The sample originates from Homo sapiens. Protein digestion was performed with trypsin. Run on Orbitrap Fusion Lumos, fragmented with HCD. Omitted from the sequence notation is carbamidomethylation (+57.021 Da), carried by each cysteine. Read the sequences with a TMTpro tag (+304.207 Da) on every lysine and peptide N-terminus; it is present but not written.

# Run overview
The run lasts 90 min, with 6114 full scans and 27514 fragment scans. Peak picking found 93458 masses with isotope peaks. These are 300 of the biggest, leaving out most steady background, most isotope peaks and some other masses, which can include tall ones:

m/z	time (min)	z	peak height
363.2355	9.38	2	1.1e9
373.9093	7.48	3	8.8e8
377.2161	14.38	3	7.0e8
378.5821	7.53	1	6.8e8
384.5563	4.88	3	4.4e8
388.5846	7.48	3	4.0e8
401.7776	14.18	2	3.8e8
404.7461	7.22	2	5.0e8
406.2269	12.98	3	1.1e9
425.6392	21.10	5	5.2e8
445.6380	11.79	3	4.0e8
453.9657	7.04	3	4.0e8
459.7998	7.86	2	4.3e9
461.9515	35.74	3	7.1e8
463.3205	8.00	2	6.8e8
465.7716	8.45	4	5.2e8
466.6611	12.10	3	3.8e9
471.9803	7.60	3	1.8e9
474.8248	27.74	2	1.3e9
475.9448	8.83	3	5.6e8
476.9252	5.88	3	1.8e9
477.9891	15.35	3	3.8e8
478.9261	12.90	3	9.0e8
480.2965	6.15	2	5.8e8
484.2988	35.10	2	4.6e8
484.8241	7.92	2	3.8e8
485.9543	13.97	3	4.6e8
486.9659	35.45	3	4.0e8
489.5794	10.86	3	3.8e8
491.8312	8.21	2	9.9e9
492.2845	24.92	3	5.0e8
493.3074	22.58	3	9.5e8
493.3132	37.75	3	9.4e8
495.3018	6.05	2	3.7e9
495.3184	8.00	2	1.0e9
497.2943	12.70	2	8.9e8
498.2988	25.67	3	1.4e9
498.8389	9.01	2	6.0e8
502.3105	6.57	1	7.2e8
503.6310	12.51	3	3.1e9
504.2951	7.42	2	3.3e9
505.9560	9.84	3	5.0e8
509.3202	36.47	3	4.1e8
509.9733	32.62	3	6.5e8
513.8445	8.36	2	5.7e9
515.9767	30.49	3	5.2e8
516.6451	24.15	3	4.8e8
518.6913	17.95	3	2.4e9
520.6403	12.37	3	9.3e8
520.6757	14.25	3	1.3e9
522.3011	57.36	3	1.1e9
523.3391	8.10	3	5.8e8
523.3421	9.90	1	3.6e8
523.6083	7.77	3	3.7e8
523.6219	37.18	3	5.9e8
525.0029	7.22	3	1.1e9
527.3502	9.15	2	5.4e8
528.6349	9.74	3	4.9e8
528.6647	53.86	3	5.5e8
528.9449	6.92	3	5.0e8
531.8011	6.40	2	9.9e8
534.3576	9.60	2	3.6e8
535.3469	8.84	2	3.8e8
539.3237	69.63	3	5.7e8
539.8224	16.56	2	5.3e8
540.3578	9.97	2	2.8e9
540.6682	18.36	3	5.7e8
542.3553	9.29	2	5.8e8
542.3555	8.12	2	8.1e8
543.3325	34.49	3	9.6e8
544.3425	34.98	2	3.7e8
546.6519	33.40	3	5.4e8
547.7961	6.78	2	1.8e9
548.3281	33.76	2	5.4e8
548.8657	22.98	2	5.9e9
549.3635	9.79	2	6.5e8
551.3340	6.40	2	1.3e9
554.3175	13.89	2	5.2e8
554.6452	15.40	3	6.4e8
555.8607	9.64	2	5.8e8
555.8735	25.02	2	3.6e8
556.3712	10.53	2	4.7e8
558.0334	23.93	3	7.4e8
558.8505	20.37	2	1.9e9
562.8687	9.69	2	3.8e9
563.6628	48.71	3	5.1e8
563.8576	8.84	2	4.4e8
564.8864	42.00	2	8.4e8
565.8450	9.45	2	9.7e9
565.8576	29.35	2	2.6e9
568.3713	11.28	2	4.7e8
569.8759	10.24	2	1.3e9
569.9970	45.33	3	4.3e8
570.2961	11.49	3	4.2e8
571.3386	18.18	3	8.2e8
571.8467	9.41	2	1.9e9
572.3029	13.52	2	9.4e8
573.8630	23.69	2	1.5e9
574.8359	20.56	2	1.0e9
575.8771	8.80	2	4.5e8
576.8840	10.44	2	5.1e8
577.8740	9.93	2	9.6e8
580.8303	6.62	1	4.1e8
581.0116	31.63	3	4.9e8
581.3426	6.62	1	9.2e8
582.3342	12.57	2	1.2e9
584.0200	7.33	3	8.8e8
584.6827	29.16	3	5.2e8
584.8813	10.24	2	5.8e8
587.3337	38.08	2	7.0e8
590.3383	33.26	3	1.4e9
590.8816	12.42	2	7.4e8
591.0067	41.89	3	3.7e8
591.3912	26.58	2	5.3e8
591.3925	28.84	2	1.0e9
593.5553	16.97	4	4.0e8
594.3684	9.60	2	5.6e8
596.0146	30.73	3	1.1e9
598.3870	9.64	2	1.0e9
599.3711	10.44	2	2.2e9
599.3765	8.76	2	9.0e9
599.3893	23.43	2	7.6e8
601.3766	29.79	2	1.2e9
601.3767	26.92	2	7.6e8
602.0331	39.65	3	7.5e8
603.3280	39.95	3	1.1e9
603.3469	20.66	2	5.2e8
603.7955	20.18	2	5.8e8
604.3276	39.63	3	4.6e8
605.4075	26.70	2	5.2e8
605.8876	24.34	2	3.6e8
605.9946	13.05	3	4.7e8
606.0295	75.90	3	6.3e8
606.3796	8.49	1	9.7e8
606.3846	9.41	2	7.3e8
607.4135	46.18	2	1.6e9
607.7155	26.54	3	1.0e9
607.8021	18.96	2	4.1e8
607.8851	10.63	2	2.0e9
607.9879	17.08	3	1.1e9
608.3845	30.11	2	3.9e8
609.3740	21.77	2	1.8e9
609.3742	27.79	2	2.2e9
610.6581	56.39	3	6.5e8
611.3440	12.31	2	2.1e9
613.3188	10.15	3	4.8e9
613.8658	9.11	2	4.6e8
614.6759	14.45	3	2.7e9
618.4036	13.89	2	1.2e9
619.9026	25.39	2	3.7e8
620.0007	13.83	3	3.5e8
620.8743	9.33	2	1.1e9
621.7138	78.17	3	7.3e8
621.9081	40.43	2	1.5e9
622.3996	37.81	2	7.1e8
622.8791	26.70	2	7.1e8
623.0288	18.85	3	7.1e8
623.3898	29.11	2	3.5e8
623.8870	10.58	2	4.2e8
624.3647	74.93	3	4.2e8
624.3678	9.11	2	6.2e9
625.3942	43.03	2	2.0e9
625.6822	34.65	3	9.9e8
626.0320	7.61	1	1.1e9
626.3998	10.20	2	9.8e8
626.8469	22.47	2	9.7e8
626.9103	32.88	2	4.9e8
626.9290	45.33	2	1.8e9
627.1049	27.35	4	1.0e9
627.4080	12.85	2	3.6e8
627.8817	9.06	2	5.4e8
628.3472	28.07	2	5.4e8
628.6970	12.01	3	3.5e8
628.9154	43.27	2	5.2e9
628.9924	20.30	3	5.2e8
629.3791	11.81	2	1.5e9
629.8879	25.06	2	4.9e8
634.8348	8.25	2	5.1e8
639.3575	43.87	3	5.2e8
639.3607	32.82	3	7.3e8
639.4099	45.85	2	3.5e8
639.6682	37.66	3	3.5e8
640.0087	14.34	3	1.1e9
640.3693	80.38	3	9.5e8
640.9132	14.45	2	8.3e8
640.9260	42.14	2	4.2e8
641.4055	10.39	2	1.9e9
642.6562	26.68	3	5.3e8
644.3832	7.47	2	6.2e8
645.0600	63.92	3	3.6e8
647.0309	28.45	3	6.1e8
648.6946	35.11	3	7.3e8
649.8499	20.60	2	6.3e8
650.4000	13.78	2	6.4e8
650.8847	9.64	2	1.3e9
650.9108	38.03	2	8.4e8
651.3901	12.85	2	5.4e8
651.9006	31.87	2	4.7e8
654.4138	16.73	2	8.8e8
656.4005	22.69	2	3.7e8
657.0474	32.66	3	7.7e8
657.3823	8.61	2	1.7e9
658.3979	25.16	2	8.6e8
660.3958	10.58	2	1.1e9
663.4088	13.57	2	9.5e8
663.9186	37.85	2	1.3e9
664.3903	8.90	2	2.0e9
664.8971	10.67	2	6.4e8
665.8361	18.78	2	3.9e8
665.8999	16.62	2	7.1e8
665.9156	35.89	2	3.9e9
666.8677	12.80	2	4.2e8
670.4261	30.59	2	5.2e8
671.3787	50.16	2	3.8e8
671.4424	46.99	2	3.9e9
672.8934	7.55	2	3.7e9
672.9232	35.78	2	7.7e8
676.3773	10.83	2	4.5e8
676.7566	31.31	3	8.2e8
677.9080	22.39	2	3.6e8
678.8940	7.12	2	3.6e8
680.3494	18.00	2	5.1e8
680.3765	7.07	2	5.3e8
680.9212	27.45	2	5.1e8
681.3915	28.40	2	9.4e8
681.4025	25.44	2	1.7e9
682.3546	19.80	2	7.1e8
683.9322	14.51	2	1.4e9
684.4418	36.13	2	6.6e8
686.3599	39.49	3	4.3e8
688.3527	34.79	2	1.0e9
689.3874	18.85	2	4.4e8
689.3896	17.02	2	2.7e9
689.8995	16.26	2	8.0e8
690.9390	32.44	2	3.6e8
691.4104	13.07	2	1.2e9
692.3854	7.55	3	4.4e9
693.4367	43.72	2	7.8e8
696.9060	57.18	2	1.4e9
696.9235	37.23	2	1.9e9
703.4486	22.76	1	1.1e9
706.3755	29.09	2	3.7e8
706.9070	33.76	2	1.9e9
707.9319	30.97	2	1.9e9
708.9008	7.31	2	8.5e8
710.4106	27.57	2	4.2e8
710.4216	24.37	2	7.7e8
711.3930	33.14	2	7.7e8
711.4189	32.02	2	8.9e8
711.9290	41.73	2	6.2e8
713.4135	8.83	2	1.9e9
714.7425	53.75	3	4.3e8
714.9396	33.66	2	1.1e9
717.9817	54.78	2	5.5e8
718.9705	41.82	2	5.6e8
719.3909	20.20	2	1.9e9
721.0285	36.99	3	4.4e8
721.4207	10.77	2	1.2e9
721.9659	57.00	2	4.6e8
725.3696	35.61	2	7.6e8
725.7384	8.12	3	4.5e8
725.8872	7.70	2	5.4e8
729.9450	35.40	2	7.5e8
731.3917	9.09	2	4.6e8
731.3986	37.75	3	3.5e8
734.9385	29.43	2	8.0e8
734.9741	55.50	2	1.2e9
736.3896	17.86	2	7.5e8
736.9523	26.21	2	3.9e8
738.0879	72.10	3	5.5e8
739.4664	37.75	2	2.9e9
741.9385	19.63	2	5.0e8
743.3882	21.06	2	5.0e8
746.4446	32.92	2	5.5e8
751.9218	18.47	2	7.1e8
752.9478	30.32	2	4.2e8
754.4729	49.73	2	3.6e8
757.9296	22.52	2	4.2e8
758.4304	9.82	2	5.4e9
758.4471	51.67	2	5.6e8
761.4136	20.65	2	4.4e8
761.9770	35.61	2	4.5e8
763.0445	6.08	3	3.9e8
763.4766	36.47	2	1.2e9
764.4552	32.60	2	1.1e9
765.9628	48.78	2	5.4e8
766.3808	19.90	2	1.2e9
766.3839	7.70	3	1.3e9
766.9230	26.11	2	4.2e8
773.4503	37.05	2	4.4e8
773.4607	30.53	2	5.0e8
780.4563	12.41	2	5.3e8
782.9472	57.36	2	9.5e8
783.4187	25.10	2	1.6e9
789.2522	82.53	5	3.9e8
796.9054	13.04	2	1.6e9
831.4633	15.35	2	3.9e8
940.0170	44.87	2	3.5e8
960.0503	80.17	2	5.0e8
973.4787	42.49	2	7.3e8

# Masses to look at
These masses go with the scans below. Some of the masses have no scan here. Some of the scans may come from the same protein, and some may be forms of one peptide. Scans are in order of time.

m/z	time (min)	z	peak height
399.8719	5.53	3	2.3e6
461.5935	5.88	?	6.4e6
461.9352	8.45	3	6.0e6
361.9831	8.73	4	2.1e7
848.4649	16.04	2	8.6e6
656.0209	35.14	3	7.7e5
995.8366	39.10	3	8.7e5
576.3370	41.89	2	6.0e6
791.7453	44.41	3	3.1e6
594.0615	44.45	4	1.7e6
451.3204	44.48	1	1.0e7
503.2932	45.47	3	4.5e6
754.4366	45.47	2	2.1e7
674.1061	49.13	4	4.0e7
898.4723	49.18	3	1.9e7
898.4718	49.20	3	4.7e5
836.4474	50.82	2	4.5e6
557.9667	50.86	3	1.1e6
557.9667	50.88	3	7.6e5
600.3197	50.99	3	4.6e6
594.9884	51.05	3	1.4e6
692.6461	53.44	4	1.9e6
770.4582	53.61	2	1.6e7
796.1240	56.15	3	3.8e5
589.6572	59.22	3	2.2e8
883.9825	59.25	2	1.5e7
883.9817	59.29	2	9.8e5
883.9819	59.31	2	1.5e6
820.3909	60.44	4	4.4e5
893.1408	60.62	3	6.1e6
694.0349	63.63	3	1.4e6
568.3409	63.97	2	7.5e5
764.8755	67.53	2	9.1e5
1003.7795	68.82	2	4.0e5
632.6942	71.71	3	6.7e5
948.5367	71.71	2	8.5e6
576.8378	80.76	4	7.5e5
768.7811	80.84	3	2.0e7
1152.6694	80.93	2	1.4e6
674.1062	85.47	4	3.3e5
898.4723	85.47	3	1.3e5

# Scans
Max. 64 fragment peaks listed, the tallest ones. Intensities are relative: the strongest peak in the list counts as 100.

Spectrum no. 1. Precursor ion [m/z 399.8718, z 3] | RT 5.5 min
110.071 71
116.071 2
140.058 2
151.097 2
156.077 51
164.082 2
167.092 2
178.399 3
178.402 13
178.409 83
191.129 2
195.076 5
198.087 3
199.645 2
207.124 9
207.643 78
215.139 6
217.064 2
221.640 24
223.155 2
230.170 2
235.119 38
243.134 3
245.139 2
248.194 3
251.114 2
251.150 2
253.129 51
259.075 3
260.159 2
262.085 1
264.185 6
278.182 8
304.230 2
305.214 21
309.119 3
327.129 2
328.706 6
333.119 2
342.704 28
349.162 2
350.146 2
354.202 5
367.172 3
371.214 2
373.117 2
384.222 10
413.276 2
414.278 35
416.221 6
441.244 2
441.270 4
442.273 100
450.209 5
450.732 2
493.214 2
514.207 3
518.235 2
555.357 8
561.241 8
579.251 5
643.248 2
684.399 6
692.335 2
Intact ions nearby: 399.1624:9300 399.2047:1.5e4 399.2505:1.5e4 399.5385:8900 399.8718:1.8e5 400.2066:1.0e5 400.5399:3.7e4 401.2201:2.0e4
Fragment annotation: 156.077 y1 | 253.129 y2 | 367.172 y3 | 514.207 y4 | 643.248 y5 | 442.273 b1 | 221.640 b1 2+ | 555.357 b2 | 278.182 b2 2+ | 684.399 b3 | 342.704 b3 2+ | 416.221 b4 2+ | 235.119 y2-H2O | 349.162 y3-H2O | 350.146 y3-NH3 | 450.209 y4-CH4SO | 579.251 y5-CH4SO | 692.335 y6-CH4SO | 414.278 a1 | 215.139 internal LE-CO | 243.134 internal LE | 262.085 internal M[Oxidation]N | 110.071 imm(H) | 305.214 cleaved tag
Best candidate: HLEM[Oxidation]NPH (prob. 99%)

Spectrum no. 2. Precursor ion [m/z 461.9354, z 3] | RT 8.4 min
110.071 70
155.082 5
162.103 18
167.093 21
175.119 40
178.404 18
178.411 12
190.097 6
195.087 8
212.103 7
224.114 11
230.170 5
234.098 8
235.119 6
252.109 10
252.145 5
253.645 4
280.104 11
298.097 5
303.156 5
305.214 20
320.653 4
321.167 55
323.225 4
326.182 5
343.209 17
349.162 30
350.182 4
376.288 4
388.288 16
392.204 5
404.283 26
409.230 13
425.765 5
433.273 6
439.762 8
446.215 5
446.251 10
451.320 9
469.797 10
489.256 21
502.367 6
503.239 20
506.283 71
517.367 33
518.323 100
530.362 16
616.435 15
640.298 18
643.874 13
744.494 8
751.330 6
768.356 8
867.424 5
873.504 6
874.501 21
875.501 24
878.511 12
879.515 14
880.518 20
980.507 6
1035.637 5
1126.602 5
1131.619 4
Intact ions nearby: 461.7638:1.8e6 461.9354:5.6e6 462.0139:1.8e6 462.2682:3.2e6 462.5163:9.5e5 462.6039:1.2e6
Fragment annotation: 175.119 y1 | 343.209 y3 | 503.239 y4 | 640.298 y5 | 320.653 y5 2+ | 768.356 y6 | 867.424 y7 | 980.507 y8 | 404.283 b1 | 517.367 b2 | 616.435 b3 | 744.494 b4 | 326.182 y3-NH3 | 751.330 y6-NH3 | 376.288 a1 | 110.071 imm(H) | 305.214 cleaved tag
Best candidate: VLVQHCPAR (prob. 99%)

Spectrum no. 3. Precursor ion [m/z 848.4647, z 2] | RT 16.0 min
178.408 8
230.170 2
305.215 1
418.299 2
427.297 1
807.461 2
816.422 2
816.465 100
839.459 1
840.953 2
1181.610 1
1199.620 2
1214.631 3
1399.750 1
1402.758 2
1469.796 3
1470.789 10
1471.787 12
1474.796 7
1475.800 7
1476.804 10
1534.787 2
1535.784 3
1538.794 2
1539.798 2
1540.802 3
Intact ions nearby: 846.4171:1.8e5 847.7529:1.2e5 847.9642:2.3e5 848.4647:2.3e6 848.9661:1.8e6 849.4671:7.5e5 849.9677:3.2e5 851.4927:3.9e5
Fragment annotation: no assignments
Best candidate: unassigned

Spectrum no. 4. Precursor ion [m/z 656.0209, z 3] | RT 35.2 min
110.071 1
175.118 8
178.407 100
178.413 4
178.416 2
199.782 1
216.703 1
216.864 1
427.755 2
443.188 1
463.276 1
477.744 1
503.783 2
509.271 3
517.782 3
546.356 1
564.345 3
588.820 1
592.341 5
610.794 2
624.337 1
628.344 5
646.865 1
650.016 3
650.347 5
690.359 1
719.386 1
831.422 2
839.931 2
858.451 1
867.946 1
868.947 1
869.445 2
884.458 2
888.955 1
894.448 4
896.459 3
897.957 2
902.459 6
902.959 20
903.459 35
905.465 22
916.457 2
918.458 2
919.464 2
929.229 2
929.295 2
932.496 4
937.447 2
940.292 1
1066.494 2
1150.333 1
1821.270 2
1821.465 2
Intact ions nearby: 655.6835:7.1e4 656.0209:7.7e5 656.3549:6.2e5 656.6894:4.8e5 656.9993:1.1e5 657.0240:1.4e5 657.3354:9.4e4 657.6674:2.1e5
Fragment annotation: 175.118 y1 | 719.386 y6 | 932.496 y9 | 610.794 y11 2+ | 546.356 b2 | 517.782 b6 2+ | 588.820 b8 2+ | 624.337 b9 2+ | 839.931 b13 2+ | 1066.494 y10-NH3 | 509.271 b6-NH3 2+ | 831.422 b13-NH3 2+ | 650.016 parent-H2O 3+ | 650.347 parent-NH3 3+ | 110.071 imm(H)
Best candidate: LQISHEAAACITGLR, carrying a sodium ion in place of a proton (+21.982 Da) at an undetermined site (prob. 40%); or anything else (prob. 60%)

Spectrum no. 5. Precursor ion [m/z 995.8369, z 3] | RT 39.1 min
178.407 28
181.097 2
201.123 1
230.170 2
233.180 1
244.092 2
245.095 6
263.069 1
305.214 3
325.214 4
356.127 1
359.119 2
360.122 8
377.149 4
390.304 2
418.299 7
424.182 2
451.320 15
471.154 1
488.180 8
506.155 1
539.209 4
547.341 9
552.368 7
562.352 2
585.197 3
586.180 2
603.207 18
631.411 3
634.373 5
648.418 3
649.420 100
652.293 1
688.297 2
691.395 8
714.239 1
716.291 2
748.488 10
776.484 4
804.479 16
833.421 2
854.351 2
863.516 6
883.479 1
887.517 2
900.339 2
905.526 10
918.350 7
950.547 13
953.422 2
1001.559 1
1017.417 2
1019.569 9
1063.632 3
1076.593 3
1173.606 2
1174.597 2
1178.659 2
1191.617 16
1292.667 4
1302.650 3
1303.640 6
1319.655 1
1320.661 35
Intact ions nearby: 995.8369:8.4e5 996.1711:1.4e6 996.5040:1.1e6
Fragment annotation: 451.320 y1 | 552.368 y2 | 649.420 y3 | 325.214 y3 2+ | 748.488 y4 | 863.516 y5 | 950.547 y6 | 1063.632 y7 | 1178.659 y8 | 833.421 y12 2+ | 418.299 b1 | 547.341 b2 | 634.373 b3 | 691.395 b4 | 804.479 b5 | 905.526 b6 | 1019.569 b7 | 1076.593 b8 | 1191.617 b9 | 1320.661 b10 | 631.411 y3-H2O | 887.517 b6-H2O | 1001.559 b7-H2O | 1173.606 b9-H2O | 1174.597 b9-NH3 | 1302.650 b10-H2O | 1303.640 b10-NH3 | 390.304 a1 | 776.484 a5 | 1292.667 a10 | 201.123 internal LS | 244.092 internal DQ | 245.095 internal PM[Oxidation] | 263.069 internal M[Oxidation]D | 359.119 internal DQD | 360.122 internal PM[Oxidation]D | 488.180 internal PM[Oxidation]DQ | 506.155 internal M[Oxidation]DQD | 603.207 internal PM[Oxidation]DQD | 716.291 internal PM[Oxidation]DQDL | 305.214 cleaved tag
Best candidate: LESGLTNGDEPM[Oxidation]DQDLSDVPTK (prob. 99%)

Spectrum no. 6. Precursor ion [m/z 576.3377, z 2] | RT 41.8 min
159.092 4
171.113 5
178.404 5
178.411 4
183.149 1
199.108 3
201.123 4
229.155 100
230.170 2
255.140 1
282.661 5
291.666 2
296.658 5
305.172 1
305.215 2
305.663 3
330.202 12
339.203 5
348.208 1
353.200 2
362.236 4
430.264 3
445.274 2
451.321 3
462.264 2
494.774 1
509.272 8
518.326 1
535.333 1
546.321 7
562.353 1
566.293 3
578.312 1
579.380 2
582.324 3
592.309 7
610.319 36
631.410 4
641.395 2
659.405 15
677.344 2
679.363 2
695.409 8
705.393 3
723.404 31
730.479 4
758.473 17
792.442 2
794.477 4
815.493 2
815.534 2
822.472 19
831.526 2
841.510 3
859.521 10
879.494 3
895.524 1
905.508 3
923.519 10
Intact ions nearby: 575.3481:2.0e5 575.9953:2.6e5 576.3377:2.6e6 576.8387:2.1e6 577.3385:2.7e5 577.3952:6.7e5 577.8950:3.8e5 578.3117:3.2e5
Fragment annotation: 229.155 y2 | 330.202 y3 | 362.236 b1 | 509.272 b2 | 610.319 b3 | 723.404 b4 | 822.472 b5 | 923.519 b6 | 445.274 b2-CH4SO | 546.321 b3-CH4SO | 592.309 b3-H2O | 659.405 b4-CH4SO | 705.393 b4-H2O | 758.473 b5-CH4SO | 859.521 b6-CH4SO | 905.508 b6-H2O | 582.324 a3 | 695.409 a4 | 794.477 a5 | 895.524 a6 | 171.113 internal TP-CO | 199.108 internal TP | 201.123 internal VT | 305.215 cleaved tag
Best candidate: GM[Oxidation]TLVTPL (prob. 99%)

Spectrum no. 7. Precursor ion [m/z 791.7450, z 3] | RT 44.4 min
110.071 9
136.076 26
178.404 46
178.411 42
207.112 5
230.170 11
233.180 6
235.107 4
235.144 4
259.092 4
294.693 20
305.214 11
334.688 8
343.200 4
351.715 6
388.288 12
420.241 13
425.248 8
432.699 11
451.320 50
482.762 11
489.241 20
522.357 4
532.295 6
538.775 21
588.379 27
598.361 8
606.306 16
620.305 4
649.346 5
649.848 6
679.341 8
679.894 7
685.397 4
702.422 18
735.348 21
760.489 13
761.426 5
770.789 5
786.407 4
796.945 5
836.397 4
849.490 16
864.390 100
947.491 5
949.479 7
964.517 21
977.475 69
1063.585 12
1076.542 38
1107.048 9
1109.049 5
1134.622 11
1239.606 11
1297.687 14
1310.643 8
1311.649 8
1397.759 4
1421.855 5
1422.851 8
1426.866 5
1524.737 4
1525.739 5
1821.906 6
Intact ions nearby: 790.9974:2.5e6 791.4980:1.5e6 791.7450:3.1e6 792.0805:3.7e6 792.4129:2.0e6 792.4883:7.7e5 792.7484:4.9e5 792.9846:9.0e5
Fragment annotation: 451.320 y1 | 588.379 y2 | 294.693 y2 2+ | 702.422 y3 | 351.715 y3 2+ | 849.490 y4 | 425.248 y4 2+ | 964.517 y5 | 482.762 y5 2+ | 1063.585 y6 | 532.295 y6 2+ | 1134.622 y7 | 1297.687 y8 | 649.346 y8 2+ | 420.241 b1 | 606.306 b3 | 735.348 b4 | 864.390 b5 | 977.475 b6 | 1076.542 b7 | 1239.606 b8 | 1310.643 b9 | 1524.737 b11 | 685.397 y3-NH3 | 343.200 y3-NH3 2+ | 947.491 y5-NH3 | 836.397 a5 | 949.479 a6 | 207.112 internal YA-CO | 235.107 internal YA | 259.092 internal EE | 110.071 imm(H) | 136.076 imm(Y) | 305.214 cleaved tag | 649.848 y8 2+ isotope | 1311.649 b9 isotope | 1525.739 b11 isotope
Best candidate: DGEEEIVYAVDFNHK (prob. 99%)

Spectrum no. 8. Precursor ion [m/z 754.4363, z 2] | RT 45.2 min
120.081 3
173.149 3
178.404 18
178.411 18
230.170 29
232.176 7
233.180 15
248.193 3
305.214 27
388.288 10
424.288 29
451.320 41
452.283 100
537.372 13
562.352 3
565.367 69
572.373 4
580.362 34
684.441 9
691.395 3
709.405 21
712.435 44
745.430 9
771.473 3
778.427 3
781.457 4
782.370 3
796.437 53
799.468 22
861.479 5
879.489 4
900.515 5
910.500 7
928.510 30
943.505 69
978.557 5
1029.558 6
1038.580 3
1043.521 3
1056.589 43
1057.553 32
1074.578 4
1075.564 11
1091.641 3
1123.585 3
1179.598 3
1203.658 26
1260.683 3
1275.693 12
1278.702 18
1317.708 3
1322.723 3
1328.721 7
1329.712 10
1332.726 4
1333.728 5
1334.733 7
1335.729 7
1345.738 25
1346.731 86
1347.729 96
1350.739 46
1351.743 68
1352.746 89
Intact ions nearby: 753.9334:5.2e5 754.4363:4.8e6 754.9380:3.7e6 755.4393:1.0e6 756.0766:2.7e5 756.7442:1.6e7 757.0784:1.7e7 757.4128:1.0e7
Fragment annotation: 451.320 y1 | 580.362 y2 | 709.405 y3 | 796.437 y4 | 943.505 y5 | 1056.589 y6 | 452.283 b1 | 565.367 b2 | 712.435 b3 | 799.468 b4 | 928.510 b5 | 1057.553 b6 | 562.352 y2-H2O | 691.395 y3-H2O | 778.427 y4-H2O | 1038.580 y6-H2O | 781.457 b4-H2O | 910.500 b5-H2O | 424.288 a1 | 537.372 a2 | 684.441 a3 | 771.473 a4 | 900.515 a5 | 1029.558 a6 | 745.430 parent-H2O 2+ | 120.081 imm(F) | 305.214 cleaved tag
Best candidate: FIFSEEK (prob. 99%)

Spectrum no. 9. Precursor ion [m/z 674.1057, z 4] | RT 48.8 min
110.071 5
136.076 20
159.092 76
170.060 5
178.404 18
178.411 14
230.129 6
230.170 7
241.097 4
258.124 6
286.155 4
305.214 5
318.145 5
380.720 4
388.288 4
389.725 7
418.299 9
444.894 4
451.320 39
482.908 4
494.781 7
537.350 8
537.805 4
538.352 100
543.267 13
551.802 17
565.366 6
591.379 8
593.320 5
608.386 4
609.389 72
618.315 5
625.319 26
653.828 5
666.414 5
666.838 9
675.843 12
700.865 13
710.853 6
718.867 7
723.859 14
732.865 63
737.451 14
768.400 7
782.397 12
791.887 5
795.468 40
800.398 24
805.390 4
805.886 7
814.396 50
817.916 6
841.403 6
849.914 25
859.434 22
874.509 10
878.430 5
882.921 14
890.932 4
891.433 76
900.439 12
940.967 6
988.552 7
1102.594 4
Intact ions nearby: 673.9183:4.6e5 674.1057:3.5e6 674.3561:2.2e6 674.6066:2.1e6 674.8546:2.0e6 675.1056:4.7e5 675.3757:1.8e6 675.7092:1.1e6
Fragment annotation: 451.320 y1 | 538.352 y2 | 609.389 y3 | 795.468 y4 | 418.299 b1 | 565.366 b2 | 666.414 b3 | 737.451 b4 | 874.509 b5 | 988.552 b6 | 494.781 b6 2+ | 1102.594 b7 | 551.802 b7 2+ | 625.319 b8 2+ | 675.843 b9 2+ | 732.865 b10 2+ | 814.396 b11 2+ | 849.914 b12 2+ | 900.439 b13 2+ | 591.379 y3-H2O | 389.725 y4-NH3 2+ | 666.838 b9-H2O 2+ | 723.859 b10-H2O 2+ | 805.390 b11-H2O 2+ | 805.886 b11-NH3 2+ | 841.403 b12-NH3 2+ | 891.433 b13-H2O 2+ | 940.967 b14-H2O 2+ | 230.129 internal WA-CO | 258.124 internal WA | 286.155 internal VW | 110.071 imm(H) | 136.076 imm(Y) | 159.092 imm(W) | 305.214 cleaved tag
Best candidate: LFTAHNNM[Oxidation]TNYATVWASK (prob. 99%)

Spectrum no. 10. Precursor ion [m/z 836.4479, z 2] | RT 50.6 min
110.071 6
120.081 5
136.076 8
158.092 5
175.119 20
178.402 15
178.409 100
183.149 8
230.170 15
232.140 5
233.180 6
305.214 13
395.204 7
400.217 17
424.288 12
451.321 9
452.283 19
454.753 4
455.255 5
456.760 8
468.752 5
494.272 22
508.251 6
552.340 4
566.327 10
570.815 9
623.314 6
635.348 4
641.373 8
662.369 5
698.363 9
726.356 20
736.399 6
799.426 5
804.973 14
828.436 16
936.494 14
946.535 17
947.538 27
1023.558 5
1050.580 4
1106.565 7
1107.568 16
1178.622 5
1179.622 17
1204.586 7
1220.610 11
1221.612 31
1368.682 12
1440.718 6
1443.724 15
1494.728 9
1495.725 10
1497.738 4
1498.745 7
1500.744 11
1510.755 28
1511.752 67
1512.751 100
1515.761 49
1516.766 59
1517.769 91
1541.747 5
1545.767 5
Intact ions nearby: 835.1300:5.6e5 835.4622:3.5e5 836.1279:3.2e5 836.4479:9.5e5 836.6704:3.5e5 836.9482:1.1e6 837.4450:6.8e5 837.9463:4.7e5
Fragment annotation: 175.119 y1 | 232.140 y2 | 395.204 y3 | 494.272 y4 | 623.314 y5 | 736.399 y6 | 946.535 y8 | 1106.565 y9 | 1220.610 y10 | 452.283 b1 | 566.327 b2 | 726.356 b3 | 936.494 b5 | 1178.622 b7 | 158.092 y1-NH3 | 424.288 a1 | 698.363 a3 | 120.081 imm(F) | 136.076 imm(Y) | 305.214 cleaved tag
Best candidate: FNCPIIEVYGR (prob. 99%)

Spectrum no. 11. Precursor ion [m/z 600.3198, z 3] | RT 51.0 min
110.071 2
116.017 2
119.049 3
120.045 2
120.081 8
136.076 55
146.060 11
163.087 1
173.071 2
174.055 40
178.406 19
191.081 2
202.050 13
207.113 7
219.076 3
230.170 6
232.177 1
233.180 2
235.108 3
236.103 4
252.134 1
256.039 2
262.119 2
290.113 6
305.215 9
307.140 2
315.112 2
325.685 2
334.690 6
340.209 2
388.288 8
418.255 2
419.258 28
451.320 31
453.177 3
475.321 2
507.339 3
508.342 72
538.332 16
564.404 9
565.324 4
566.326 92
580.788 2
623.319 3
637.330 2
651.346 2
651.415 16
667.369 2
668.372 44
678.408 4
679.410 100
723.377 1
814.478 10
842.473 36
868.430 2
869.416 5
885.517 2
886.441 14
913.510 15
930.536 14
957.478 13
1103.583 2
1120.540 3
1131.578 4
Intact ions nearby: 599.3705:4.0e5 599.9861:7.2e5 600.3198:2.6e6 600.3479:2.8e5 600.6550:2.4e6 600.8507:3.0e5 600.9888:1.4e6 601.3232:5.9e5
Fragment annotation: 451.320 y1 | 508.342 y2 | 668.372 y3 | 334.690 y3 2+ | 886.441 y4 | 957.478 y5 | 1120.540 y6 | 419.258 b1 | 566.326 b2 | 679.410 b3 | 842.473 b4 | 913.510 b5 | 1131.578 b6 | 651.346 y3-NH3 | 868.430 y4-H2O | 869.416 y4-NH3 | 538.332 a2 | 651.415 a3 | 814.478 a4 | 885.517 a5 | 1103.583 a6 | 207.113 internal YA-CO | 235.108 internal YA | 262.119 internal AW[Dioxidation]-CO | 290.113 internal AW[Dioxidation] | 453.177 internal YAW[Dioxidation] | 120.081 imm(F) | 136.076 imm(Y) | 305.215 cleaved tag
Best candidate: NFLYAW[Dioxidation]CGK (prob. 90%)

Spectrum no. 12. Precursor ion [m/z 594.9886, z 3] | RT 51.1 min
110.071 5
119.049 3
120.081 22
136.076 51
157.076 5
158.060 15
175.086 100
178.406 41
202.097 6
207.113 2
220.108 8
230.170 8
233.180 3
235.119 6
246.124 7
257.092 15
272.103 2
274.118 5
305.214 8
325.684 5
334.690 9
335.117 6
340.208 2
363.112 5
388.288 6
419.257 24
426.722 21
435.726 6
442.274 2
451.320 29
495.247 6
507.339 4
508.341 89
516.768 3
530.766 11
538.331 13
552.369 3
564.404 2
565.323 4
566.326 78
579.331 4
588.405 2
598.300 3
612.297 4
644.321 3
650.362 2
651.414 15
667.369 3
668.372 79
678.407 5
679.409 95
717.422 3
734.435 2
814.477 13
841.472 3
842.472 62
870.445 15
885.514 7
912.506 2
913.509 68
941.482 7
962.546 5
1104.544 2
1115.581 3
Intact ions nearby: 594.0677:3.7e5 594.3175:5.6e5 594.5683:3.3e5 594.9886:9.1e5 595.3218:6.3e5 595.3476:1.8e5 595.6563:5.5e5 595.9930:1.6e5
Compared with scan 11, the neutral mass is about 15.99 Da lighter. Recurring here: that scan's b2, b3, b4, b5, y1, y2, y3 and y3 2+. Shifted by that mass: scan 11's b6 to 1115.581, y4 to 870.445, y5 to 941.482, y6 to 1104.544.
Fragment annotation: 451.320 y1 | 508.341 y2 | 668.372 y3 | 334.690 y3 2+ | 870.445 y4 | 435.726 y4 2+ | 941.482 y5 | 1104.544 y6 | 419.257 b1 | 566.326 b2 | 679.409 b3 | 842.472 b4 | 913.509 b5 | 1115.581 b6 | 650.362 y3-H2O | 538.331 a2 | 651.414 a3 | 814.477 a4 | 885.514 a5 | 246.124 internal AW[Oxidation]-CO | 274.118 internal AW[Oxidation] | 335.117 internal W[Oxidation]C-CO | 363.112 internal W[Oxidation]C | 120.081 imm(F) | 136.076 imm(Y) | 305.214 cleaved tag
Best candidate: NFLYAW[Oxidation]CGK (prob. 90%)

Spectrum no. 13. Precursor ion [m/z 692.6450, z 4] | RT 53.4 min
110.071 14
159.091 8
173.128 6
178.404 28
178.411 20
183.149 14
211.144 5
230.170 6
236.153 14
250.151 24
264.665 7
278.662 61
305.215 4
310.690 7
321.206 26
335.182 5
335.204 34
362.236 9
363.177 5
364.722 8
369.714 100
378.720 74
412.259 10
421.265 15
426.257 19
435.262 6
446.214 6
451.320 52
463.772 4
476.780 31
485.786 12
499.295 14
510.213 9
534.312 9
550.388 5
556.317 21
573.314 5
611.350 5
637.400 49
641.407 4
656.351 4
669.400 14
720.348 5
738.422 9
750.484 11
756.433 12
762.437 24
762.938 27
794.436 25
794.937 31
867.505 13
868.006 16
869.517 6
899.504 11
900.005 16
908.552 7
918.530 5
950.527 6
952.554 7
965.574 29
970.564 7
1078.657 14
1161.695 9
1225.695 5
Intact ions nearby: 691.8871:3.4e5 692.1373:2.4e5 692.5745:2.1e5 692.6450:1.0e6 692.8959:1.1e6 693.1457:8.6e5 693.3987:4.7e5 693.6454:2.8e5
Fragment annotation: 451.320 y1 | 637.400 y2 | 750.484 y3 | 908.552 y5 | 965.574 y6 | 1078.657 y7 | 1225.695 y8 | 794.436 y12 2+ | 899.504 y14 2+ | 362.236 b1 | 499.295 b2 | 250.151 b2 2+ | 556.317 b3 | 278.662 b3 2+ | 669.400 b4 | 335.204 b4 2+ | 756.433 b5 | 378.720 b5 2+ | 869.517 b6 | 435.262 b6 2+ | 970.564 b7 | 485.786 b7 2+ | 534.312 b8 2+ | 310.690 y2-NH3 2+ | 1161.695 y8-CH4SO | 762.437 y12-CH4SO 2+ | 867.505 y14-CH4SO 2+ | 738.422 b5-H2O | 369.714 b5-H2O 2+ | 426.257 b6-H2O 2+ | 952.554 b7-H2O | 476.780 b7-H2O 2+ | 762.938 b13-H2O 2+ | 641.407 a4 | 183.149 internal PL-CO | 211.144 internal PL | 363.177 internal PAGH | 510.213 internal PAGHM[Oxidation] | 573.314 internal PLPAGH | 110.071 imm(H) | 159.091 imm(W) | 305.215 cleaved tag | 794.937 y12 2+ isotope | 868.006 y14-CH4SO 2+ isotope | 900.005 y14 2+ isotope
Best candidate: GHGLSITPLPAGHM[Oxidation]IGGTIWK (prob. 99%)

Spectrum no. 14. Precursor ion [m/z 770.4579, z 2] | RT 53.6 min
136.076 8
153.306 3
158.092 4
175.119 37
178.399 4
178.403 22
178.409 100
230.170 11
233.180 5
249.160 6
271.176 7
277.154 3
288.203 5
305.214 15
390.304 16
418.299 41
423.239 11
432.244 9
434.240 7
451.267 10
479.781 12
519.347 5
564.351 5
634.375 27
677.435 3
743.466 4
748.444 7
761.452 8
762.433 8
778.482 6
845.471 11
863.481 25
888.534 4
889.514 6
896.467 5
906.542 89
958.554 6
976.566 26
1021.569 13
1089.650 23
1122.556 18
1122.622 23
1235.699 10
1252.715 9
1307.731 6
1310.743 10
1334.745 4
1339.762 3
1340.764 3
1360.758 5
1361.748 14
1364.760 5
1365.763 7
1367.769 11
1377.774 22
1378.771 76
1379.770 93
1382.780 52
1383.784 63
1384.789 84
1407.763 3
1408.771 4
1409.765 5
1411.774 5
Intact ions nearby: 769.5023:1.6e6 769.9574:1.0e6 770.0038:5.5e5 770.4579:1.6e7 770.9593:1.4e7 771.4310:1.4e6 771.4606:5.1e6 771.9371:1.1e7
Fragment annotation: 175.119 y1 | 288.203 y2 | 451.267 y3 | 564.351 y4 | 677.435 y5 | 778.482 y6 | 906.542 y7 | 1021.569 y8 | 1122.622 y9 | 418.299 b1 | 519.347 b2 | 634.375 b3 | 762.433 b4 | 863.481 b5 | 976.566 b6 | 1089.650 b7 | 1252.715 b8 | 158.092 y1-NH3 | 271.176 y2-NH3 | 434.240 y3-NH3 | 888.534 y7-H2O | 889.514 y7-NH3 | 845.471 b5-H2O | 958.554 b6-H2O | 390.304 a1 | 761.452 parent-H2O 2+ | 136.076 imm(Y) | 305.214 cleaved tag
Best candidate: LTDQTLIYLR (prob. 99%)

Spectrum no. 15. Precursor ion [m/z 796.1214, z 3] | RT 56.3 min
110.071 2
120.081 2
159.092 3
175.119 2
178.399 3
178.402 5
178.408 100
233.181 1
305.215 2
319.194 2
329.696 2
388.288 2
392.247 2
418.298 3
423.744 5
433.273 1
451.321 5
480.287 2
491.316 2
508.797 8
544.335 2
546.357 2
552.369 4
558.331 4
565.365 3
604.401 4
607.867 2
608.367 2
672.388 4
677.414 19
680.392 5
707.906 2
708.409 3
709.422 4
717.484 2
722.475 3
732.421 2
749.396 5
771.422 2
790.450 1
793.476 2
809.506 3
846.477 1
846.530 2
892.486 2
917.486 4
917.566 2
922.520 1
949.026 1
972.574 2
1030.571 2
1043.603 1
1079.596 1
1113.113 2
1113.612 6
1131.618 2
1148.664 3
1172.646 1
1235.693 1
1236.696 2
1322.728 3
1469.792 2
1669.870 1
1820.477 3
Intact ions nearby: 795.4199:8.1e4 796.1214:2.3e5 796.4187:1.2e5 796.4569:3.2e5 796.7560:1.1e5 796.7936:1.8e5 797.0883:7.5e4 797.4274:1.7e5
Fragment annotation: 451.321 y1 | 552.369 y2 | 722.475 y4 | 809.506 y5 | 972.574 y6 | 1043.603 y7 | 1172.646 y8 | 433.273 b1 | 546.357 b2 | 709.422 b3 | 846.477 b4 | 423.744 b4 2+ | 480.287 b5 2+ | 508.797 b6 2+ | 558.331 b7 2+ | 607.867 b8 2+ | 672.388 b9 2+ | 707.906 b10 2+ | 790.450 parent-NH3 3+ | 110.071 imm(H) | 305.215 cleaved tag | 608.367 b8 2+ isotope | 708.409 b10 2+ isotope
Best candidate: QLYHLGVVEAYSGLTK (prob. 90%)
Looks chimeric with: INCGPALTWM[Oxidation]EIDNK [z=3] - 565.365 y2 | 680.392 y3 | 749.396 b4 | 793.476 y4 | 917.486 b6 | 922.520 y5 | 1030.571 b7 | 1131.618 b8

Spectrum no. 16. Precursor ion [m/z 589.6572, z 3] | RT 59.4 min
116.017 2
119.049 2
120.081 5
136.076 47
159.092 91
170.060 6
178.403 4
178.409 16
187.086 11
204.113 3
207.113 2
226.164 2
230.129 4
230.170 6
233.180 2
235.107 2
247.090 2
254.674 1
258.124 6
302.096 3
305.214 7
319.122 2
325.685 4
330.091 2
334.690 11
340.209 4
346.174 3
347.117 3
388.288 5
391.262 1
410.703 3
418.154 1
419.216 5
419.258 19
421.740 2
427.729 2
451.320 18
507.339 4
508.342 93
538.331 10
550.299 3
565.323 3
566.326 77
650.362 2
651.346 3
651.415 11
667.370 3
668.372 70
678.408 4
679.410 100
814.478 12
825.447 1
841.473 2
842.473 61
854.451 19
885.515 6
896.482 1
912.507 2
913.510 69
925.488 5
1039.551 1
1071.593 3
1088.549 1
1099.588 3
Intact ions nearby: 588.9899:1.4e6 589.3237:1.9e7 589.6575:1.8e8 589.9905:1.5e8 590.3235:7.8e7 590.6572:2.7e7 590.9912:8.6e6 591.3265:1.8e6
Against scan 12, the neutral mass is about 15.99 Da lighter. Recurring here: that scan's b2, b3, b4, b5, y1, y2, y3 and y3 2+. Shifted by that mass, divided by the ion's charge: scan 12's b6 to 1099.588, y4 to 854.451, y4 2+ to 427.729, y5 to 925.488, y6 to 1088.549.
Fragment annotation: 451.320 y1 | 226.164 y1 2+ | 508.342 y2 | 254.674 y2 2+ | 668.372 y3 | 334.690 y3 2+ | 854.451 y4 | 427.729 y4 2+ | 925.488 y5 | 1088.549 y6 | 419.258 b1 | 566.326 b2 | 679.410 b3 | 842.473 b4 | 913.510 b5 | 1099.588 b6 | 650.362 y3-H2O | 651.346 y3-NH3 | 419.216 y4-NH3 2+ | 825.447 b4-NH3 | 896.482 b5-NH3 | 391.262 a1 | 538.331 a2 | 651.415 a3 | 814.478 a4 | 885.515 a5 | 1071.593 a6 | 207.113 internal YA-CO | 230.129 internal AW-CO | 235.107 internal YA | 258.124 internal AW | 319.122 internal WC-CO | 347.117 internal WC | 418.154 internal AWC | 120.081 imm(F) | 136.076 imm(Y) | 159.092 imm(W) | 305.214 cleaved tag
Best candidate: NFLYAWCGK (prob. 99%)

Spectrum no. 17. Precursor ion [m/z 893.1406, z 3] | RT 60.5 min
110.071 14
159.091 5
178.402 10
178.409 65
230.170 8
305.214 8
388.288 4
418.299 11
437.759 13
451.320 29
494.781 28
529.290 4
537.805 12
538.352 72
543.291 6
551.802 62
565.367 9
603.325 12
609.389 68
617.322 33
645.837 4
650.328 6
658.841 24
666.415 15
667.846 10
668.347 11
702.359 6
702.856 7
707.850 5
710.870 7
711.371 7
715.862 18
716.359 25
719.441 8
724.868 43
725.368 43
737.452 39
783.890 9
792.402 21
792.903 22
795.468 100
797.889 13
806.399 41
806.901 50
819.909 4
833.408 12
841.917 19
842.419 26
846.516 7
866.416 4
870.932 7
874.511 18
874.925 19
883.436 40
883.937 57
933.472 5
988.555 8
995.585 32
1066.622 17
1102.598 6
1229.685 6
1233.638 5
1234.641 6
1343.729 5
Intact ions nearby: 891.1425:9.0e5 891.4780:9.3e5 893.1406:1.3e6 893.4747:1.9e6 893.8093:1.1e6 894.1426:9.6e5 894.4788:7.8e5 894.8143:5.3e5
Against scan 9, the neutral mass is about 15.99 Da lighter. The peaks in common include that scan's b6, b6 2+, b7, b7 2+, y1, y2, y3 and y4. Shifted by that mass, divided by the ion's charge: that scan's b8 2+ to 617.322, b9 2+ to 667.846, b10 2+ to 724.868, b11 2+ to 806.399, b12 2+ to 841.917.
Fragment annotation: 451.320 y1 | 538.352 y2 | 609.389 y3 | 795.468 y4 | 995.585 y6 | 1066.622 y7 | 1229.685 y8 | 1343.729 y9 | 418.299 b1 | 565.367 b2 | 666.415 b3 | 737.452 b4 | 874.511 b5 | 437.759 b5 2+ | 988.555 b6 | 494.781 b6 2+ | 1102.598 b7 | 551.802 b7 2+ | 1233.638 b8 | 617.322 b8 2+ | 667.846 b9 2+ | 724.868 b10 2+ | 806.399 b11 2+ | 841.917 b12 2+ | 719.441 b4-H2O | 543.291 b7-NH3 2+ | 658.841 b9-H2O 2+ | 715.862 b10-H2O 2+ | 716.359 b10-NH3 2+ | 797.889 b11-NH3 2+ | 833.408 b12-NH3 2+ | 883.436 b13-H2O 2+ | 846.516 a5 | 110.071 imm(H) | 159.091 imm(W) | 305.214 cleaved tag | 668.347 b9 2+ isotope | 725.368 b10 2+ isotope | 806.901 b11 2+ isotope | 842.419 b12 2+ isotope | 883.937 b13-H2O 2+ isotope | 1234.641 b8 isotope
Best candidate: LFTAHNNMTNYATVWASK (prob. 99%)

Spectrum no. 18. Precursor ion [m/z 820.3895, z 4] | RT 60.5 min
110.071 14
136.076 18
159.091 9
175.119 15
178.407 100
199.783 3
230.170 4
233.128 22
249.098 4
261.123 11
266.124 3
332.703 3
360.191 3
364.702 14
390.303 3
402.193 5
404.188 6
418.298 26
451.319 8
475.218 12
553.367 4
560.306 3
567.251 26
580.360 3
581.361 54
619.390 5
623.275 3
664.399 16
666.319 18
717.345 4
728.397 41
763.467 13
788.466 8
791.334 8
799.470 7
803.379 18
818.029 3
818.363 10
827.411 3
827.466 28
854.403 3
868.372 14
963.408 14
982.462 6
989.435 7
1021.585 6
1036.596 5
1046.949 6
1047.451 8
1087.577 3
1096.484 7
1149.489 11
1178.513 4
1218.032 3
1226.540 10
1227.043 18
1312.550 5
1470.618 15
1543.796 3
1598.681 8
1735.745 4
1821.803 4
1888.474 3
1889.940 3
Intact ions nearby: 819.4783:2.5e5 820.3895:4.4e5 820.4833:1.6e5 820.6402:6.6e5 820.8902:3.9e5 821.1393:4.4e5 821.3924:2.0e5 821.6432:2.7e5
Fragment annotation: 175.119 y1 | 404.188 y3 | 567.251 y4 | 666.319 y5 | 803.379 y6 | 402.193 y6 2+ | 963.408 y7 | 1149.489 y8 | 1312.550 y9 | 1470.618 y11 | 1598.681 y12 | 1735.745 y13 | 868.372 y13 2+ | 989.435 y15 2+ | 1046.949 y16 2+ | 1096.484 y17 2+ | 1226.540 y19 2+ | 818.029 y19 3+ | 418.298 b1 | 581.361 b2 | 728.397 b3 | 827.466 b4 | 1087.577 b6 | 1543.796 b10 | 791.334 y12-NH3 2+ | 1218.032 y19-NH3 2+ | 664.399 b3-CH4SO | 763.467 b4-CH4SO | 390.303 a1 | 553.367 a2 | 799.470 a4 | 233.128 internal PY-CO | 261.123 internal PY | 266.124 internal HQ | 360.191 internal VPY | 475.218 internal PYVD | 717.345 internal PYVDLE | 110.071 imm(H) | 136.076 imm(Y) | 159.091 imm(W) | 1047.451 y16 2+ isotope | 1227.043 y19 2+ isotope
Best candidate: LYM[Oxidation]VPYVDLEHQGTYWCHVYNDR (prob. 99%)

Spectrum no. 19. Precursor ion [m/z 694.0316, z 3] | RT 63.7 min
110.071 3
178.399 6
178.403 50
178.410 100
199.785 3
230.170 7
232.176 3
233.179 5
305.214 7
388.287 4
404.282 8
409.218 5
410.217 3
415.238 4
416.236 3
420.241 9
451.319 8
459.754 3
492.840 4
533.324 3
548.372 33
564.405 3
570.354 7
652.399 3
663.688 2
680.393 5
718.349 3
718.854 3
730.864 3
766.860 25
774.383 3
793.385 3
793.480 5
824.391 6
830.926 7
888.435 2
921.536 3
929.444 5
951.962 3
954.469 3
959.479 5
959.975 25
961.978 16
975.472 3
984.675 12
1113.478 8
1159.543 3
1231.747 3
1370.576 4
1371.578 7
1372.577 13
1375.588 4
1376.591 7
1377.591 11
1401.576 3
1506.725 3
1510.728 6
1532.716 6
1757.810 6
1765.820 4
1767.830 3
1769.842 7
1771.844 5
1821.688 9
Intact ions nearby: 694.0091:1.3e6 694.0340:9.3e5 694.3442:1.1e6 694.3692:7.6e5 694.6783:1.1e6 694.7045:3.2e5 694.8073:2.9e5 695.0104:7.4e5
Fragment annotation: 451.319 y1 | 548.372 y2 | 1159.543 y6 | 774.383 y9 2+ | 830.926 y10 2+ | 420.241 b1 | 533.324 b2 | 680.393 b3 | 793.480 b4 | 921.536 b5 | 1532.716 b9 | 652.399 a3 | 305.214 cleaved tag
Best candidate: DLFIQWCQDPK with a sodium ion in place of a proton (+21.982 Da) (unlocalised) (prob. 90%)

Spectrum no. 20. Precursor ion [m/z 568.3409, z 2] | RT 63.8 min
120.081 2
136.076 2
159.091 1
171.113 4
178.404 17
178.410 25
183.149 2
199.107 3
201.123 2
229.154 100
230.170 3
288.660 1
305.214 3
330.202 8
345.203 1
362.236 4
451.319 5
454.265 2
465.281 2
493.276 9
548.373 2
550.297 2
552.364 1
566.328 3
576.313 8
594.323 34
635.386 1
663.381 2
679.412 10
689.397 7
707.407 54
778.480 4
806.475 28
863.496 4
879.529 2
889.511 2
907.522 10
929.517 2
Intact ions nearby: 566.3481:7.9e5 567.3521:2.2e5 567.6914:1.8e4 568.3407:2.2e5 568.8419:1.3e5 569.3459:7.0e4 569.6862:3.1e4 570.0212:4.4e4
Compared with scan 6, the neutral mass is about 15.99 Da lighter. The peaks in common include that scan's b1, y2 and y3. Shifted by that mass: that scan's b2 to 493.276, b3 to 594.323, b4 to 707.407, b5 to 806.475, b6 to 907.522.
Fragment annotation: 229.154 y2 | 330.202 y3 | 362.236 b1 | 493.276 b2 | 594.323 b3 | 707.407 b4 | 806.475 b5 | 907.522 b6 | 576.313 b3-H2O | 689.397 b4-H2O | 889.511 b6-H2O | 465.281 a2 | 566.328 a3 | 679.412 a4 | 778.480 a5 | 879.529 a6 | 171.113 internal TP-CO | 199.107 internal TP | 201.123 internal VT | 305.214 cleaved tag
Best candidate: GMTLVTPL (prob. 99%)

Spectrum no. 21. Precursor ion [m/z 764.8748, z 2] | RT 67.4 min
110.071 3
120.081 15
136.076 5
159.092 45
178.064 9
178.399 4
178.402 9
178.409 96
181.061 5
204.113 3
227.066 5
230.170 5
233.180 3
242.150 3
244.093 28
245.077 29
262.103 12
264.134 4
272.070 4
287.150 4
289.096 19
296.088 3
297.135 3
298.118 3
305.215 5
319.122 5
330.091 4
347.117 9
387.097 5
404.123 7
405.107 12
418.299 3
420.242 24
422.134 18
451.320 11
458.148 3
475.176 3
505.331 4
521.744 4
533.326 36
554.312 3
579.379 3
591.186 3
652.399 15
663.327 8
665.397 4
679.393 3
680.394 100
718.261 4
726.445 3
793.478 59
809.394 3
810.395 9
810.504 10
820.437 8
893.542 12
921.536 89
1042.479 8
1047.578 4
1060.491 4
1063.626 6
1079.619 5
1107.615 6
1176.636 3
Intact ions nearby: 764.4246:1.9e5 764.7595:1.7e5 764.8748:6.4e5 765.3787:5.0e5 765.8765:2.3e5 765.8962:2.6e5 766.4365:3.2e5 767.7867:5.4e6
Relative to scan 19, this peptide measures about 551.34 Da lighter. Recurring here: scan 19's b1, b2, b3, b4 and b5.
Fragment annotation: 262.103 y2 | 422.134 y3 | 420.242 b1 | 533.326 b2 | 680.394 b3 | 793.478 b4 | 921.536 b5 | 1107.615 b6 | 244.093 y2-H2O | 245.077 y2-NH3 | 404.123 y3-H2O | 405.107 y3-NH3 | 591.186 y4-NH3 | 718.261 y5-H2O | 505.331 a2 | 652.399 a3 | 893.542 a5 | 1079.619 a6 | 242.150 internal IQ | 289.096 internal CQ | 319.122 internal WC-CO | 347.117 internal WC | 475.176 internal QWC | 120.081 imm(F) | 159.092 imm(W) | 305.215 cleaved tag
Best candidate: DLFIQWCQD (prob. 99%)

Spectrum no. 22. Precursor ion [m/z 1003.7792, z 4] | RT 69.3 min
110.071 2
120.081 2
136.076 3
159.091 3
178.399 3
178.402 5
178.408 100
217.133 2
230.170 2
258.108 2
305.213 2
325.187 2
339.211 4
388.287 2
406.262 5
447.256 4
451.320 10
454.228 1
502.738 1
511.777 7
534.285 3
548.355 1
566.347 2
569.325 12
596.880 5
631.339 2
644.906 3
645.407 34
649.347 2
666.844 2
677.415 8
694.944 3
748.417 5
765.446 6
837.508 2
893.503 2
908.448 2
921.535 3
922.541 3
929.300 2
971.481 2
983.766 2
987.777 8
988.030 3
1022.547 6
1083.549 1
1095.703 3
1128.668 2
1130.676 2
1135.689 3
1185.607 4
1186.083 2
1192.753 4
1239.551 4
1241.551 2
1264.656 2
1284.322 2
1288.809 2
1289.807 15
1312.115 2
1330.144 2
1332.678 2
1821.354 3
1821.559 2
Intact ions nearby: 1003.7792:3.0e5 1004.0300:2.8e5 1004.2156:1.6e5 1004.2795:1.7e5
Fragment annotation: 451.320 y1 | 566.347 y2 | 1095.703 y4 | 548.355 y4 2+ | 1192.753 y5 | 596.880 y5 2+ | 1289.807 y6 | 645.407 y6 2+ | 694.944 y7 2+ | 406.262 b1 | 569.325 b2 | 765.446 b4 | 893.503 b5 | 1022.547 b6 | 1185.607 b7 | 1332.678 b8 | 1312.115 b18 2+ | 325.187 internal PVQ | 454.228 internal PVQE | 110.071 imm(H) | 120.081 imm(F) | 136.076 imm(Y) | 305.213 cleaved tag
Best candidate: TYPVQEYFLEDCIQM[Oxidation]THFVPPPKDK via the M+1 peak (prob. 95%); or TYPVQEYFLEDCIQMTH[Oxidation]FVPPPKDK via the M+1 peak (prob. 5%)
The fragments leave the site open.

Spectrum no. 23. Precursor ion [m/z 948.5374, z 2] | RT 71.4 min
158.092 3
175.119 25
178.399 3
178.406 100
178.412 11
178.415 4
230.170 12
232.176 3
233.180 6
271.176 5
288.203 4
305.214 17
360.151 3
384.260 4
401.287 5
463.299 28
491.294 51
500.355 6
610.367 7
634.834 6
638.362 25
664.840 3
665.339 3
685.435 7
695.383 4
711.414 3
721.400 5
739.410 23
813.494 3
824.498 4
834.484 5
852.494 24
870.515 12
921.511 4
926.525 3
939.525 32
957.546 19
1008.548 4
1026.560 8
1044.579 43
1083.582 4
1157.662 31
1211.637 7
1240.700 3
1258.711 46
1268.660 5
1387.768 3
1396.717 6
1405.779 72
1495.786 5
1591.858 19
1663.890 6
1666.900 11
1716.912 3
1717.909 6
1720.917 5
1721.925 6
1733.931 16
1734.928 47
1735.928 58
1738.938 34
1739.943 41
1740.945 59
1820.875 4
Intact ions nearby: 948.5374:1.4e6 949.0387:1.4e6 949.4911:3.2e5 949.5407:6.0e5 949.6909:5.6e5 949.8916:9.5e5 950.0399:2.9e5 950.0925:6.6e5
Fragment annotation: 175.119 y1 | 288.203 y2 | 401.287 y3 | 500.355 y4 | 685.435 y6 | 813.494 y7 | 870.515 y8 | 957.546 y9 | 1044.579 y10 | 1157.662 y11 | 1258.711 y12 | 1405.779 y13 | 491.294 b1 | 638.362 b2 | 739.410 b3 | 852.494 b4 | 939.525 b5 | 1026.560 b6 | 1083.582 b7 | 1211.637 b8 | 1268.660 b9 | 1396.717 b10 | 1495.786 b11 | 158.092 y1-NH3 | 271.176 y2-NH3 | 384.260 y3-NH3 | 1240.700 y12-H2O | 1387.768 y13-H2O | 721.400 b3-H2O | 834.484 b4-H2O | 921.511 b5-H2O | 1008.548 b6-H2O | 463.299 a1 | 610.367 a2 | 711.414 a3 | 824.498 a4 | 360.151 internal SSGQ | 305.214 cleaved tag
Best candidate: WFTLSSGQGQVLLR (prob. 99%)

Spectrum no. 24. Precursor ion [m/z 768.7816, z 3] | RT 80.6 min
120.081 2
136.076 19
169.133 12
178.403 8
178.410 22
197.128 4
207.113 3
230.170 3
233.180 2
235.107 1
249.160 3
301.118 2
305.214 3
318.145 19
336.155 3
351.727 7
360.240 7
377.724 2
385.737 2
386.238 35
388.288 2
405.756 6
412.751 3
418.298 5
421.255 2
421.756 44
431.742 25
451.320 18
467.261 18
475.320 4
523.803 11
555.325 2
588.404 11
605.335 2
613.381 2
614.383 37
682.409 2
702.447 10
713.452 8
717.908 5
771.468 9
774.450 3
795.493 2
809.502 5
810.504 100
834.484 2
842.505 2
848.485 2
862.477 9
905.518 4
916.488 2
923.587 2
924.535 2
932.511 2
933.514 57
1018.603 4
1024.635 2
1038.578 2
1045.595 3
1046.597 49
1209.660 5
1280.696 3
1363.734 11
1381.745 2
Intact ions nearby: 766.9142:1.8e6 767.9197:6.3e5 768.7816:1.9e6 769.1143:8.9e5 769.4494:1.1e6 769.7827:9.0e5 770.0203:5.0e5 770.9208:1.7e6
Fragment annotation: 451.320 y1 | 614.383 y2 | 713.452 y3 | 810.504 y4 | 405.756 y4 2+ | 923.587 y5 | 1024.635 y6 | 418.298 b1 | 475.320 b2 | 588.404 b3 | 702.447 b4 | 862.477 b5 | 933.514 b6 | 1046.597 b7 | 1209.660 b8 | 1280.696 b9 | 1381.745 b10 | 916.488 b6-NH3 | 1363.734 b10-H2O | 834.484 a5 | 905.518 a6 | 1018.603 a7 | 169.133 internal PV-CO | 197.128 internal PV | 207.113 internal YA-CO | 235.107 internal YA | 318.145 internal YAT-H2O | 336.155 internal YAT | 136.076 imm(Y) | 305.214 cleaved tag
Best candidate: LGLNCAIYATIPVYK (prob. 99%)

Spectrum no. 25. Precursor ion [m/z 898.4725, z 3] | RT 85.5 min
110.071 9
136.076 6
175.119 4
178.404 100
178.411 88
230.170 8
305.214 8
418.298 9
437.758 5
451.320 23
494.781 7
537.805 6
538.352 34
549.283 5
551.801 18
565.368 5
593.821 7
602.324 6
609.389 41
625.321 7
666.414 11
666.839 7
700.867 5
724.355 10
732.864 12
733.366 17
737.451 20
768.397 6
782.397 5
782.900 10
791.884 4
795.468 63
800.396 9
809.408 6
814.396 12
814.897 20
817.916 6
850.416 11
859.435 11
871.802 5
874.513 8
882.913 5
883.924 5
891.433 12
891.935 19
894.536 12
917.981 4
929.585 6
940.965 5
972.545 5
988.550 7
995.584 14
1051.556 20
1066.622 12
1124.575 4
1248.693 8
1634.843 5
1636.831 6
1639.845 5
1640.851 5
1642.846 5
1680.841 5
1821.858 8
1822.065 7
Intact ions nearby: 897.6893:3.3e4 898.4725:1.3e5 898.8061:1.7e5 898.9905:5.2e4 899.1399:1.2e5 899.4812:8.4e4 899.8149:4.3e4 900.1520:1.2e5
The same neutral mass as scan 9, in a different charge state, but 37 min later. Shared peaks include that scan's b7 2+, b8 2+, b10 2+, b11 2+, y1, y2, y3 and y4.
Fragment annotation: 451.320 y1 | 538.352 y2 | 609.389 y3 | 795.468 y4 | 894.536 y5 | 995.584 y6 | 1066.622 y7 | 418.298 b1 | 565.368 b2 | 666.414 b3 | 737.451 b4 | 874.513 b5 | 437.758 b5 2+ | 988.550 b6 | 494.781 b6 2+ | 551.801 b7 2+ | 625.321 b8 2+ | 732.864 b10 2+ | 814.396 b11 2+ | 666.839 b9-H2O 2+ | 724.355 b10-NH3 2+ | 891.433 b13-H2O 2+ | 940.965 b14-H2O 2+ | 110.071 imm(H) | 136.076 imm(Y) | 305.214 cleaved tag | 733.366 b10 2+ isotope | 814.897 b11 2+ isotope | 891.935 b13-H2O 2+ isotope
Best candidate: LFTAHNNM[Oxidation]TNYATVWASK (prob. 99%)

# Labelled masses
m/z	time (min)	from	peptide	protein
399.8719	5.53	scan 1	HLEM[Oxidation]NPH	DHX9
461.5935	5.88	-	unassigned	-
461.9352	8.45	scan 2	VLVQHCPAR	KDM2A
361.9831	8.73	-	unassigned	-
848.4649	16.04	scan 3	unassigned	-
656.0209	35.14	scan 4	LQISHEAAACITGLR, carrying a sodium ion in place of a proton (+21.982 Da) at an undetermined site (only a guess)	DHX9, if the peptide is right
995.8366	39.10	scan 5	LESGLTNGDEPM[Oxidation]DQDLSDVPTK	CPSF2
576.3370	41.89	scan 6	GM[Oxidation]TLVTPL	DHX9
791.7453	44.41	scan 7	DGEEEIVYAVDFNHK	CPSF2
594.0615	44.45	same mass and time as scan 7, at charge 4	DGEEEIVYAVDFNHK	CPSF2
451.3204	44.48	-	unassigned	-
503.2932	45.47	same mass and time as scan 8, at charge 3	FIFSEEK	UBTF
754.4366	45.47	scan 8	FIFSEEK	UBTF
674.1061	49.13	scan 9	LFTAHNNM[Oxidation]TNYATVWASK	DHX9
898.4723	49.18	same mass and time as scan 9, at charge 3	LFTAHNNM[Oxidation]TNYATVWASK	DHX9
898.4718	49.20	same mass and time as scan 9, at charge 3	LFTAHNNM[Oxidation]TNYATVWASK	DHX9
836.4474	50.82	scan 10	FNCPIIEVYGR	DHX9
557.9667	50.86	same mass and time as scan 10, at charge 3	FNCPIIEVYGR	DHX9
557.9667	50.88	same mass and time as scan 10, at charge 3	FNCPIIEVYGR	DHX9
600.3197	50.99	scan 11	NFLYAW[Dioxidation]CGK	DHX9
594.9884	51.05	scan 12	NFLYAW[Oxidation]CGK	DHX9
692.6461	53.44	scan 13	GHGLSITPLPAGHM[Oxidation]IGGTIWK	CPSF2
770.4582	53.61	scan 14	LTDQTLIYLR	KDM2A
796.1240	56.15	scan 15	QLYHLGVVEAYSGLTK	DHX9
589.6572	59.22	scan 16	NFLYAWCGK	DHX9
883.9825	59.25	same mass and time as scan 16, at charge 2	NFLYAWCGK	DHX9
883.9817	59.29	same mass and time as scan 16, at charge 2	NFLYAWCGK	DHX9
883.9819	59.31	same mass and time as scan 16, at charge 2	NFLYAWCGK	DHX9
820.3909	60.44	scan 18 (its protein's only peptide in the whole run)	LYM[Oxidation]VPYVDLEHQGTYWCHVYNDR	MALT1 (rests on one peptide)
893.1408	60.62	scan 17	LFTAHNNMTNYATVWASK	DHX9
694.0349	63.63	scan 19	DLFIQWCQDPK, carrying a sodium ion in place of a proton (+21.982 Da) at an undetermined site	CPSF2
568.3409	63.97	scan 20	GMTLVTPL	DHX9
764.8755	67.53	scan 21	DLFIQWCQD	CPSF2
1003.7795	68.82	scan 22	TYPVQEYFLEDCIQM[Oxidation]THFVPPPKDK via the M+1 peak (site uncertain)	DHX9
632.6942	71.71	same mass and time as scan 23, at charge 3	WFTLSSGQGQVLLR	ESYT1
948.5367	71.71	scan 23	WFTLSSGQGQVLLR	ESYT1
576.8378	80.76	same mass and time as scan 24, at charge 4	LGLNCAIYATIPVYK	CPSF2
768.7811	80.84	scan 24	LGLNCAIYATIPVYK	CPSF2
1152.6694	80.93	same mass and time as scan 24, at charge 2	LGLNCAIYATIPVYK	CPSF2
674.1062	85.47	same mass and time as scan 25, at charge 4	LFTAHNNM[Oxidation]TNYATVWASK	DHX9
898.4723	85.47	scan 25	LFTAHNNM[Oxidation]TNYATVWASK	DHX9

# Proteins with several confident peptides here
- Scans 1, 6, 9, 10, 11, 12, 15, 16, 17, 20, 22 and 25: 7 peptides of ATP-dependent RNA helicase A (DHX9, Q08211). These scans cover residues 6-14, 249-264, 556-591, 669-675, 738-755 and 1058-1065 of its 1270 residues. Scan 4 may belong here too.
- Scans 2 and 14: 2 peptides of Lysine-specific demethylase 2A (KDM2A, Q9Y2K7). These scans cover residues 835-843 and 1107-1116 of its 1162 residues.
- Scans 5, 7, 13, 19, 21 and 24: 6 peptides of Cleavage and polyadenylation specificity factor subunit 2 (CPSF2, Q9P2I0). These scans cover residues 78-92, 141-161, 165-179, 340-350 and 500-521 of its 782 residues.